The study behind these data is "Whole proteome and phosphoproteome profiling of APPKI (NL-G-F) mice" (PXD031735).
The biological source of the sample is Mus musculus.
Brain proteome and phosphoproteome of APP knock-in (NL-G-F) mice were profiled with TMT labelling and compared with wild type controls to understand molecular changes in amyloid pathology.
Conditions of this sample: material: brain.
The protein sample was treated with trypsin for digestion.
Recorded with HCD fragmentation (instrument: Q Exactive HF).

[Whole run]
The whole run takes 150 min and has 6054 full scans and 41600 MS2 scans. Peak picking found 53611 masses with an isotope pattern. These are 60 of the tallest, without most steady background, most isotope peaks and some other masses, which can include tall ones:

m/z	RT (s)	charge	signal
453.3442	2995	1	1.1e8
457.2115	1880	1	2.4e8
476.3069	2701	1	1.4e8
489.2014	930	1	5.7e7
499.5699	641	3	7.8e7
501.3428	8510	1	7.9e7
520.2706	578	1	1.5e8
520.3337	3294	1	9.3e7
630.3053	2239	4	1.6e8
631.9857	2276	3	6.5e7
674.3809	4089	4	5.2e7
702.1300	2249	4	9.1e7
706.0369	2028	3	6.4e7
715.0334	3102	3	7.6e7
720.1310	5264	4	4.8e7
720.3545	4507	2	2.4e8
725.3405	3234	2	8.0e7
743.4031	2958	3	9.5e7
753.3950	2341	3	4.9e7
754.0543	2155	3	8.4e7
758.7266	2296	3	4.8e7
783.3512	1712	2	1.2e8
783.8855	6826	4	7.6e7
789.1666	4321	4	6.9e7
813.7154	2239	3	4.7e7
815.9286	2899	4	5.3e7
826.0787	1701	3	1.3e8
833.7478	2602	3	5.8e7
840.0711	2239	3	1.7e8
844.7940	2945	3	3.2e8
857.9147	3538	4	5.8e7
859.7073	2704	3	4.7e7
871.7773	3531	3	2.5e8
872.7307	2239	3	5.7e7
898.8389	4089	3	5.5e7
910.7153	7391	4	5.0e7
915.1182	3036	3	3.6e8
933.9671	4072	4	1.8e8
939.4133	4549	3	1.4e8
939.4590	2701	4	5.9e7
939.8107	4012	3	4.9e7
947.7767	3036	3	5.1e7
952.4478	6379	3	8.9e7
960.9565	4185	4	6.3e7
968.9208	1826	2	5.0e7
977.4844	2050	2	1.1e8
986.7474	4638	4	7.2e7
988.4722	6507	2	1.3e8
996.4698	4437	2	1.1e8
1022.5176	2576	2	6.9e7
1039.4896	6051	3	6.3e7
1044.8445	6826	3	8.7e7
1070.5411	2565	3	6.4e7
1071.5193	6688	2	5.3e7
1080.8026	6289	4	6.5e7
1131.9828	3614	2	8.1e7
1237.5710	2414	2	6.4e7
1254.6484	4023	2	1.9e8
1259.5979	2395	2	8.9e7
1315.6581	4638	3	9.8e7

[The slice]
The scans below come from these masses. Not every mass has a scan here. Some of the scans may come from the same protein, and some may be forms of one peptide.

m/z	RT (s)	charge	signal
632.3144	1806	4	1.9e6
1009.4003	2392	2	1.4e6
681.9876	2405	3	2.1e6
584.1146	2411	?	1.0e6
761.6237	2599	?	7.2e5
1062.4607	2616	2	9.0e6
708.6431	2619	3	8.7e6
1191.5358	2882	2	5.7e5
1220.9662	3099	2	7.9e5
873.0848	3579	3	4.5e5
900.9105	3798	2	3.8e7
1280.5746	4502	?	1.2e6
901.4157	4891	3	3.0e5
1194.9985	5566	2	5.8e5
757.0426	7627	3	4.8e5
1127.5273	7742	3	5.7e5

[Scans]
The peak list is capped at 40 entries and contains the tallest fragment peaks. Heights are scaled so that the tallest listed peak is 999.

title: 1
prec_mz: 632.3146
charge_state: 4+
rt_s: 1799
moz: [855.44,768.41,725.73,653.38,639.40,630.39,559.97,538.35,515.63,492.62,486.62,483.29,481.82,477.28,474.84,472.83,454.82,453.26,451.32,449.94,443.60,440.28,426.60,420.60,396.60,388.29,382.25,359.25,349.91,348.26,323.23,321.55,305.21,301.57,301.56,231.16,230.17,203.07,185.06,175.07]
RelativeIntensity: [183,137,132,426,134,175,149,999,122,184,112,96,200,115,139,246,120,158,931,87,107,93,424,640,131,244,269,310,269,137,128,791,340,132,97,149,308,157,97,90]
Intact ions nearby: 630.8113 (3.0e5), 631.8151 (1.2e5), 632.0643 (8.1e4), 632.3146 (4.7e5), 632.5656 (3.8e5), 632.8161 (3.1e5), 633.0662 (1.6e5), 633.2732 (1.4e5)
Peak assignments:
538.35	y2+
451.32	y1+
653.38	y3+
305.21	tag ion
481.82	b3-H3PO4++
855.44	y5+
231.16	b1++
768.41	y4+
639.40	b6-H3PO4++
Sequence: [TMTpro]-RK[TMTpro]S[Phospho]LSDS[Phospho]ESDDSK[TMTpro] (70%) or [TMTpro]-RK[TMTpro]SLS[Phospho]DS[Phospho]ESDDSK[TMTpro] (15%) or [TMTpro]-RK[TMTpro]S[Phospho]LS[Phospho]DSESDDSK[TMTpro] (5%)
Too few site-determining ions to place the modification firmly.

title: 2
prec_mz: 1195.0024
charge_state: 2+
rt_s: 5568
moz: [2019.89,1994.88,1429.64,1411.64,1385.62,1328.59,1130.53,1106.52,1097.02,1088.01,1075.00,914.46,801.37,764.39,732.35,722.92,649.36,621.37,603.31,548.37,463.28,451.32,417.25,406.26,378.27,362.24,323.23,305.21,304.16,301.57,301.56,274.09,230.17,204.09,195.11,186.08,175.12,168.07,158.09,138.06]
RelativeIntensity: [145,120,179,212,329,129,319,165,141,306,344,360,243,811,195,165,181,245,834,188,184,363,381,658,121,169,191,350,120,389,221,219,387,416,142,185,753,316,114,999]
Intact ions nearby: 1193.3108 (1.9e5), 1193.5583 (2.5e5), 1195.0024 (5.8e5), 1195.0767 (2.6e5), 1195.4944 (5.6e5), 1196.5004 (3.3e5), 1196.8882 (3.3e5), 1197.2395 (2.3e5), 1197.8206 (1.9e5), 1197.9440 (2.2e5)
Peak assignments:
603.31	y5+
764.39	b4+
175.12	y1+
406.26	b1+
417.25	y3+
914.46	y8-H3PO4+
305.21	tag ion
1130.53	y10-H3PO4+
621.37	a3+
801.37	y7-H3PO4+
732.35	y6+
463.28	b2+
649.36	b3+
378.27	a1+
304.16	y2+
158.09	y1-NH3+
Sequence: [TMTpro]-TGWDT[Phospho]SESELS[Phospho]EGELER (50%) or [TMTpro]-TGWDTS[Phospho]ESELS[Phospho]EGELER (40%)
Too few site-determining ions to place the modification firmly.

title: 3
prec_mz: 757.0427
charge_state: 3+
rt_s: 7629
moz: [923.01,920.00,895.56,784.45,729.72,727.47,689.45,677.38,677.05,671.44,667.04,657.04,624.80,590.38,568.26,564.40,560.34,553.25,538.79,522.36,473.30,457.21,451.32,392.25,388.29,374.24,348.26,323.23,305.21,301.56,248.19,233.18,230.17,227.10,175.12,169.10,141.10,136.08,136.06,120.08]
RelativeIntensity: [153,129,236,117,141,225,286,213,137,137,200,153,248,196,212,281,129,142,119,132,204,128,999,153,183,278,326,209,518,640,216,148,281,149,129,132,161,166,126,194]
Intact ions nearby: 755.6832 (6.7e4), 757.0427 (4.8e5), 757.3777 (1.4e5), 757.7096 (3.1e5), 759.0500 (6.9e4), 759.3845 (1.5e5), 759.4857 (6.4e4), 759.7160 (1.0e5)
Peak assignments: no ion series assigned
Sequence: no peptide assigned

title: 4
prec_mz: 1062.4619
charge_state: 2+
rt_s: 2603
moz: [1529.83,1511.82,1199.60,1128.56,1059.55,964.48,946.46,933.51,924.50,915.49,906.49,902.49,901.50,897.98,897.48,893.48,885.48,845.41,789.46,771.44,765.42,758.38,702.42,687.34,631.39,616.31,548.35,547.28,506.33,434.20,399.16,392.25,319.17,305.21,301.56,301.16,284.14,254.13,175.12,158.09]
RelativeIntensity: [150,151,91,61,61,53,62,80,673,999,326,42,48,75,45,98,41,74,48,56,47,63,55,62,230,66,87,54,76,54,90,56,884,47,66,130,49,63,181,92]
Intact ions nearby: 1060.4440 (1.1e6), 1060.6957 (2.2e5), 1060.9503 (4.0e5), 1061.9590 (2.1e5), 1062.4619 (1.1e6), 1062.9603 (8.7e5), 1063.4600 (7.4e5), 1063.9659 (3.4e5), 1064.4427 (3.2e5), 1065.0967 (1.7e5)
Peak assignments:
319.17	y3+
631.39	b3-H3PO4+
175.12	y1+
301.16	y3-H2O+
158.09	y1-NH3+
548.35	b2+
845.41	y9-H3PO4+
616.31	y6-H3PO4+
758.38	y8-H3PO4+
687.34	y7-H3PO4+
946.46	y10-H3PO4+
1059.55	y11-H3PO4+
392.25	b1+
702.42	b4-H3PO4+
547.28	y5+
434.20	y4+
305.21	tag ion
Sequence: [TMTpro]-SRT[Phospho]AS[Phospho]LTSAAS[Phospho]IDGSR (90%)

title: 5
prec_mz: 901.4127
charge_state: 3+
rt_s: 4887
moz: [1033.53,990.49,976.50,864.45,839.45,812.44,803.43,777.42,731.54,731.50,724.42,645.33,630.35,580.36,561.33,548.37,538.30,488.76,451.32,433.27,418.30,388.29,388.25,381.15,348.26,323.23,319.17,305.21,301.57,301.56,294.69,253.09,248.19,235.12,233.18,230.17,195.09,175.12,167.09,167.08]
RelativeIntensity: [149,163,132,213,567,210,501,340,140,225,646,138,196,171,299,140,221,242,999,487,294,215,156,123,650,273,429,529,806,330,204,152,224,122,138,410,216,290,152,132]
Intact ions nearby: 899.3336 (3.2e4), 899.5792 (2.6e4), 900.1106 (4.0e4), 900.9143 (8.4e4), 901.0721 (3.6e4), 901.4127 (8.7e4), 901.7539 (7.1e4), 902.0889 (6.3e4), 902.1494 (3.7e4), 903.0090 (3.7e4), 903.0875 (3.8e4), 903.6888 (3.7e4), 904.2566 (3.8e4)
Peak assignments:
451.32	y1+
724.42	y4+
839.45	y5+
305.21	tag ion
433.27	b1+
777.42	b4-H3PO4+
561.33	b2+
488.76	y6++
864.45	b5-H3PO4+
630.35	b3-H3PO4+
580.36	y2+
1033.53	y7+
976.50	y6+
381.15	AGHD internal
Sequence: [TMTpro]-QQS[Phospho]FSGS[Phospho]LEGLAGHDGSEK[TMTpro] (70%) or [TMTpro]-QQSFS[Phospho]GS[Phospho]LEGLAGHDGSEK[TMTpro] (15%) or [TMTpro]-QQS[Phospho]FS[Phospho]GSLEGLAGHDGSEK[TMTpro] (5%)
Too few site-determining ions to place the modification firmly.

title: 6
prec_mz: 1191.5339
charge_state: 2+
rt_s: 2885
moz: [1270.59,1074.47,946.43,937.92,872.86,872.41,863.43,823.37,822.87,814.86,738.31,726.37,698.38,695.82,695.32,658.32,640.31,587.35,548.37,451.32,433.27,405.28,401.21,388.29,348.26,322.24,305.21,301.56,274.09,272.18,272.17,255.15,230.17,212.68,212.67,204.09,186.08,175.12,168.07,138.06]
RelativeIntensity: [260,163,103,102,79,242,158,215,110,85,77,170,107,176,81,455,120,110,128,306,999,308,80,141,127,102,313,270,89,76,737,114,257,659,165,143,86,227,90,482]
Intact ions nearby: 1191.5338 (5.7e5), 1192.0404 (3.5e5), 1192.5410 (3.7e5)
Peak assignments:
433.27	b1+
272.17	y2+
658.32	y5+
305.21	tag ion
405.28	a1+
1270.59	y11+
872.41	y7+
175.12	y1+
1074.47	y9+
640.31	y5-H2O+
255.15	y2-NH3+
587.35	b3+
401.21	y3+
Sequence: [TMTpro]-QPGM[Oxidation]GPGS[Phospho]PVSDVDQEEPR (98%)

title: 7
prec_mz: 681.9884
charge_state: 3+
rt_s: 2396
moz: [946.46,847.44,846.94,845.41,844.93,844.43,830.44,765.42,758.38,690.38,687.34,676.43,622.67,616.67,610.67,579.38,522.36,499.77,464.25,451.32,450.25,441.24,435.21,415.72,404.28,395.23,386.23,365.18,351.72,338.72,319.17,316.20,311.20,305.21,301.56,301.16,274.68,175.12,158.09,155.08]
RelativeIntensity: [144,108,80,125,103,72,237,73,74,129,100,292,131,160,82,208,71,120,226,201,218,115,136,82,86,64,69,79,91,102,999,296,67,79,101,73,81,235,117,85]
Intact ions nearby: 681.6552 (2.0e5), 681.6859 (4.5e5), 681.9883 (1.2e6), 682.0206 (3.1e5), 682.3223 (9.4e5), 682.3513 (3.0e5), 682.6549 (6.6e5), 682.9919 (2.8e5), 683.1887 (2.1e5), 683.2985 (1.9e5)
Peak assignments:
319.17	y3+
316.20	b3-H3PO4++
175.12	y1+
946.46	y10-H3PO4+
435.21	b5-H2O++
845.41	y9-H3PO4+
158.09	y1-NH3+
687.34	y7-H3PO4+
351.72	b4-H3PO4++
274.68	b2++
365.18	b3++
305.21	tag ion
758.38	y8-H3PO4+
301.16	y3-H2O+
395.23	b5-H3PO4++
Sequence: [TMTpro]-SRT[Phospho]ASLTSAAS[Phospho]IDGSR (75%) or [TMTpro]-S[Phospho]RTASLTSAAS[Phospho]IDGSR (15%) or [TMTpro]-SRT[Phospho]ASLTSAASIDGS[Phospho]R (5%)
Too few site-determining ions to place the modification firmly.

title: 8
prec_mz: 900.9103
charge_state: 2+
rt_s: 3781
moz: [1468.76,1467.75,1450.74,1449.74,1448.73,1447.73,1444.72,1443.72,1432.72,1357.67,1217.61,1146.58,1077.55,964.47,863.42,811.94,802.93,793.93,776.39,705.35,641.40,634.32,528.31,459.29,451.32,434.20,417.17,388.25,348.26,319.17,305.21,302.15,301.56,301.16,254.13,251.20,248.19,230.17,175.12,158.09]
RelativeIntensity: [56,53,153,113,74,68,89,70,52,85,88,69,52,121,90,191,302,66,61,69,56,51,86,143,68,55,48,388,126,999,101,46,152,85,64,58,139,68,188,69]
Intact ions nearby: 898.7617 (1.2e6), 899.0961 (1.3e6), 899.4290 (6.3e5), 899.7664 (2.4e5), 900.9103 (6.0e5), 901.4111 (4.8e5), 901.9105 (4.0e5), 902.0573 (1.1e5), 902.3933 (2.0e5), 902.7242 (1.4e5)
Relative to scan 4, this peptide measures about 323.10 Da lighter. Shared peaks include scan 4's y1+, y3+ and y4+.
Peak assignments:
319.17	y3+
175.12	y1+
459.29	b2-H3PO4+
964.47	y10+
305.21	tag ion
863.42	y9+
1217.61	y13-H3PO4+
301.16	y3-H2O+
705.35	y7+
158.09	y1-NH3+
1146.58	y12-H3PO4+
776.39	y8+
434.20	y4+
1077.55	y11+
634.32	y6+
417.17	y4-NH3+
302.15	y3-NH3+
Sequence: [TMTpro]-T[Phospho]AS[Phospho]LTSAASIDGSR (99%)

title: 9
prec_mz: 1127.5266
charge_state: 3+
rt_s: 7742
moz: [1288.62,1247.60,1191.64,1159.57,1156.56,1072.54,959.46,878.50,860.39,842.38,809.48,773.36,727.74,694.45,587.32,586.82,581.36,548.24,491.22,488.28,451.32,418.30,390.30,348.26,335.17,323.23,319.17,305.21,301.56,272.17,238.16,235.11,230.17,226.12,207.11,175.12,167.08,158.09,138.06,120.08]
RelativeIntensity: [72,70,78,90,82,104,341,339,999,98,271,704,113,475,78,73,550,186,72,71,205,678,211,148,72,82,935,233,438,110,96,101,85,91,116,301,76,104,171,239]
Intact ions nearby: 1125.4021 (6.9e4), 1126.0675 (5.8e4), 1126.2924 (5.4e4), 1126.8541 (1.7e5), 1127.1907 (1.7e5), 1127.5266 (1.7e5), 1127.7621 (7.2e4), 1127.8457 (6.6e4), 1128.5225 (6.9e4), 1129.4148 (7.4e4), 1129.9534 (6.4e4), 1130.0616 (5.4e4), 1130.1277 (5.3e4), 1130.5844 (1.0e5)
Peak assignments:
860.39	y9+
319.17	y3+
773.36	y8+
418.30	b1+
581.36	b2+
694.45	b3+
959.46	y10+
878.50	b5-H3PO4+
175.12	y1+
809.48	b4+
120.08	immonium F
305.21	tag ion
390.30	a1+
548.24	y6+
207.11	SF-CO internal
1072.54	y11+
158.09	y1-NH3+
235.11	SF internal
842.38	y9-H2O+
226.12	PQ internal
1159.57	y12+
1156.56	b7-H2O+
1288.62	b8+
491.22	y5+
Sequence: [TMTpro]-IYIDS[Phospho]PTNTSISAASFS[Phospho]SLVSPQGGDGSR picked at isotope +2 (25%) or [TMTpro]-IYIDS[Phospho]PTNTSISAAS[Phospho]FSSLVSPQGGDGSR picked at isotope +2 (20%) or [TMTpro]-IYIDS[Phospho]PTNTS[Phospho]ISAASFSSLVSPQGGDGSR picked at isotope +2 (20%) or [TMTpro]-IYIDS[Phospho]PTNTSIS[Phospho]AASFSSLVSPQGGDGSR picked at isotope +2 (15%) or anything else (20%)
Too few site-determining ions to place the modification firmly.

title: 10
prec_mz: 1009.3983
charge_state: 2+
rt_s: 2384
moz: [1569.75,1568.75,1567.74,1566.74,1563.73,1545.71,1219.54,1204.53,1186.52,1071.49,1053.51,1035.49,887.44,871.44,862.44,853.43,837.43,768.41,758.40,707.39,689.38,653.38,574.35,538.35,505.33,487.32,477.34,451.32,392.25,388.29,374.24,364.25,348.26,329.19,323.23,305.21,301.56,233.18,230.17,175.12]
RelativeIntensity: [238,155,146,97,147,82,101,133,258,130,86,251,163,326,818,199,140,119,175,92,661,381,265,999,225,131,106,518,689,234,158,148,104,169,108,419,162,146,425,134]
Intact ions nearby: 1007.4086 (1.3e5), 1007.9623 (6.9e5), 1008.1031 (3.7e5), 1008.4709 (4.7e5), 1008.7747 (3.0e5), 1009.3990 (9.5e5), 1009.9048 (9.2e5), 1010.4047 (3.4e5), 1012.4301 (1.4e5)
Peak assignments:
538.35	y2+
392.25	b1+
689.38	b4-H3PO4+
451.32	y1+
305.21	tag ion
653.38	y3+
574.35	b3-H3PO4+
505.33	b2+
364.25	a1+
837.43	y5-H3PO4+
487.32	b2-H2O+
768.41	y4+
477.34	a2+
Sequence: [TMTpro]-SLS[Phospho]DS[Phospho]ES[Phospho]DDSK[TMTpro] (95%)

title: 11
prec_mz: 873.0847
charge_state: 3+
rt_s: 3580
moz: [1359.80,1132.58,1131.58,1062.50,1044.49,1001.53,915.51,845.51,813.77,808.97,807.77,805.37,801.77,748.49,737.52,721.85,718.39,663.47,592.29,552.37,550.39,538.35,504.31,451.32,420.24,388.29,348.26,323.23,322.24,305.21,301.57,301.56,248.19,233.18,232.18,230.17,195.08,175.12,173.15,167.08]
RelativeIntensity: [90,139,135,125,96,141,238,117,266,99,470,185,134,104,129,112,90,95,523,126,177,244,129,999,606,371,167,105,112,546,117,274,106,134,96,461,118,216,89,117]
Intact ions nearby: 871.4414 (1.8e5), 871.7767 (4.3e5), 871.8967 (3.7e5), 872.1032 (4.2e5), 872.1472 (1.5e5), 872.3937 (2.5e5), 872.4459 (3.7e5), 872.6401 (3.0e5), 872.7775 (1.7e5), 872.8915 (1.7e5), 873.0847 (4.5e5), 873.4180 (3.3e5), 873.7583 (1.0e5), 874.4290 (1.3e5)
Peak assignments:
451.32	y1+
420.24	b1+
305.21	tag ion
592.29	b3+
805.37	b6-H3PO4+
550.39	y2+
1062.50	b9-H3PO4+
808.97	y13-H3PO4++
663.47	y3+
1359.80	y10-H3PO4+
Sequence: [TMTpro]-DGDSGS[Phospho]LGSPSASRES[Phospho]LVK[TMTpro] (25%) or [TMTpro]-DGDS[Phospho]GSLGSPSASRES[Phospho]LVK[TMTpro] (15%) or [TMTpro]-DGDSGS[Phospho]LGSPSAS[Phospho]RESLVK[TMTpro] (15%) or [TMTpro]-DGDSGS[Phospho]LGSPS[Phospho]ASRESLVK[TMTpro] (10%) or anything else (35%)
Too few site-determining ions to place the modification firmly.

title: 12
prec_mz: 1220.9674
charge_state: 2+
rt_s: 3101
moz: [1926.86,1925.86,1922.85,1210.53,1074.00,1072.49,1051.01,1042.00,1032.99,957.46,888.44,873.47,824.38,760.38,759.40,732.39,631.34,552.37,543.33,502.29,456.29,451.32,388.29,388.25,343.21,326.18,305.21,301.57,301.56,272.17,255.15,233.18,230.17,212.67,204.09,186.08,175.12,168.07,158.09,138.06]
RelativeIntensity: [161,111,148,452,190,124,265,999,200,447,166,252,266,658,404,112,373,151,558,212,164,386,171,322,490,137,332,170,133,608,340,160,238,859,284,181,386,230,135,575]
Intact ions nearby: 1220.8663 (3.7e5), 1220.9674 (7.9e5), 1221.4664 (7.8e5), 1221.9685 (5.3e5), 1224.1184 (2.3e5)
Peak assignments:
760.38	b4-CH4SO+
272.17	y2+
543.33	y5+
343.21	y3+
957.46	y9-H3PO4+
759.40	y7+
175.12	y1+
631.34	b3-CH4SO+
255.15	y2-NH3+
305.21	tag ion
824.38	b4+
873.47	b5-CH4SO+
502.29	b2-CH4SO+
888.44	y8+
456.29	y4+
326.18	y3-NH3+
158.09	y1-NH3+
1072.49	y10-H3PO4+
Sequence: [TMTpro]-M[Oxidation]NEEIS[Phospho]S[Phospho]DS[Phospho]ESESLAPR (90%)

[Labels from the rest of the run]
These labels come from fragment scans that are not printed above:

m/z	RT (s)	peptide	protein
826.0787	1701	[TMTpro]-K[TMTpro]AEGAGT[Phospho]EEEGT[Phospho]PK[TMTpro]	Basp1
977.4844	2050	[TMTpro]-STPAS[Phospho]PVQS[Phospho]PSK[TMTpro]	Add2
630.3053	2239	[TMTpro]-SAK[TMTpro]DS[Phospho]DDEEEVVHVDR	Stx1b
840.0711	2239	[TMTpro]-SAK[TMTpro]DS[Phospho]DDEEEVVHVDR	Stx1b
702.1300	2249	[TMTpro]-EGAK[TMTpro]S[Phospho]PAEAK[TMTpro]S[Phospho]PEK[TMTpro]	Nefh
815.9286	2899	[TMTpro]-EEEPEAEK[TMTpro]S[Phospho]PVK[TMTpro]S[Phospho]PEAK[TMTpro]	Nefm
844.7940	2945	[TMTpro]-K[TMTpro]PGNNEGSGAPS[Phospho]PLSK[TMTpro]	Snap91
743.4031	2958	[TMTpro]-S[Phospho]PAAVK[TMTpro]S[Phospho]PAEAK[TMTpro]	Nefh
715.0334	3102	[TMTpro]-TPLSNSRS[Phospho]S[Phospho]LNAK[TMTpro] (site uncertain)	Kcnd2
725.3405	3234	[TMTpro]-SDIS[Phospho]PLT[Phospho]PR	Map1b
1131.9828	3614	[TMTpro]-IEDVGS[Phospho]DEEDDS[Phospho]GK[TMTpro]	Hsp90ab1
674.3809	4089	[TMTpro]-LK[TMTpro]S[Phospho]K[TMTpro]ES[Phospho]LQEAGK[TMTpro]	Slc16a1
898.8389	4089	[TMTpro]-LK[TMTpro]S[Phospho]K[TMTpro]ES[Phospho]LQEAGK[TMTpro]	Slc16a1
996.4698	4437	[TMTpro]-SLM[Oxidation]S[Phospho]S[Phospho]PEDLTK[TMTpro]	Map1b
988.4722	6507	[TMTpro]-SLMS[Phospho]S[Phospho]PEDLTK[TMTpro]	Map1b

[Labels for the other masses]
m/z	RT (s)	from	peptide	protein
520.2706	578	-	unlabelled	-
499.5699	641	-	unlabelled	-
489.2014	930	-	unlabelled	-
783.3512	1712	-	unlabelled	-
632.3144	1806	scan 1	[TMTpro]-RK[TMTpro]S[Phospho]LSDS[Phospho]ESDDSK[TMTpro] (site uncertain)	Cbx3
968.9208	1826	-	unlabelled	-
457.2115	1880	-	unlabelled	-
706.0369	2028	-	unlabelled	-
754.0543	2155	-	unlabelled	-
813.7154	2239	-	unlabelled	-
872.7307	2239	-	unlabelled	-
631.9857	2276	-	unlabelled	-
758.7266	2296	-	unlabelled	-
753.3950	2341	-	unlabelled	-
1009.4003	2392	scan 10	[TMTpro]-SLS[Phospho]DS[Phospho]ES[Phospho]DDSK[TMTpro]	Cbx3
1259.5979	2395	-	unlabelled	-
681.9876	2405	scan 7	[TMTpro]-SRT[Phospho]ASLTSAAS[Phospho]IDGSR (site uncertain)	Ndrg2
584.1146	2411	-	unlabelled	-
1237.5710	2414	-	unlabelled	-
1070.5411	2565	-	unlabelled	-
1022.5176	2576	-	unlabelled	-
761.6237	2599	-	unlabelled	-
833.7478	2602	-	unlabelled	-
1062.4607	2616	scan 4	[TMTpro]-SRT[Phospho]AS[Phospho]LTSAAS[Phospho]IDGSR	Ndrg2
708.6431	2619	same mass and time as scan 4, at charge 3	[TMTpro]-SRT[Phospho]AS[Phospho]LTSAAS[Phospho]IDGSR	Ndrg2
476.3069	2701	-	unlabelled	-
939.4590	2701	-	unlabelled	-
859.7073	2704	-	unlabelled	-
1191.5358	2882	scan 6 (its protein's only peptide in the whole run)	[TMTpro]-QPGM[Oxidation]GPGS[Phospho]PVSDVDQEEPR	Plppr3 (rests on one peptide)
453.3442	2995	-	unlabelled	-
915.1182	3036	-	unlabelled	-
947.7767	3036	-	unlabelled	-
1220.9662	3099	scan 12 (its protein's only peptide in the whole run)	[TMTpro]-M[Oxidation]NEEIS[Phospho]S[Phospho]DS[Phospho]ESESLAPR	Rrp9 (rests on one peptide)
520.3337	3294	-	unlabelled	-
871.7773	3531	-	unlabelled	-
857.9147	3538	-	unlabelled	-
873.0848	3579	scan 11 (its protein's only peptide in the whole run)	[TMTpro]-DGDSGS[Phospho]LGSPSASRES[Phospho]LVK[TMTpro] (only a guess)	Smpd3, if the peptide is right (rests on one peptide)
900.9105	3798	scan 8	[TMTpro]-T[Phospho]AS[Phospho]LTSAASIDGSR	Ndrg2
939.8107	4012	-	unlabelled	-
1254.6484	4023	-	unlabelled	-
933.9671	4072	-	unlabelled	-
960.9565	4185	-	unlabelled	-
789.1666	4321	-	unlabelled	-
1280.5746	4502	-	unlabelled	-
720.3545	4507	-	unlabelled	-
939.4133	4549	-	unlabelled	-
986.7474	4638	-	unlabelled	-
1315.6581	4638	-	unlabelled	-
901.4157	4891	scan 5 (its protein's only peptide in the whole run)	[TMTpro]-QQS[Phospho]FSGS[Phospho]LEGLAGHDGSEK[TMTpro] (site uncertain)	Plekhg3 (rests on one peptide)
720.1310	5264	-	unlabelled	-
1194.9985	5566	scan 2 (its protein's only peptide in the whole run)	[TMTpro]-TGWDT[Phospho]SESELS[Phospho]EGELER (site uncertain)	Prpf40b (rests on one peptide)
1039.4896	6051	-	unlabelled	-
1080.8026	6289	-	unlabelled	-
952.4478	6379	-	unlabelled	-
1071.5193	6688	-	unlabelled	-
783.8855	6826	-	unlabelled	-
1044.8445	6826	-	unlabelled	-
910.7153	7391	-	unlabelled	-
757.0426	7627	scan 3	unlabelled	-
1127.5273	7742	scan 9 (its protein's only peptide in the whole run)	[TMTpro]-IYIDS[Phospho]PTNTSISAASFS[Phospho]SLVSPQGGDGSR picked at isotope +2 (only a guess)	Smpd3, if the peptide is right (rests on one peptide)
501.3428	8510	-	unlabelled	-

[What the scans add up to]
- Scans 1 and 10: 2 peptides of Chromobox protein homolog 3 (Cbx3, P23198). These scans cover residues 91-103 of its 183 residues.
- Scans 4, 7 and 8: 2 peptides of Protein NDRG2 (Ndrg2, Q9QYG0). These scans cover residues 328-343 of its 371 residues.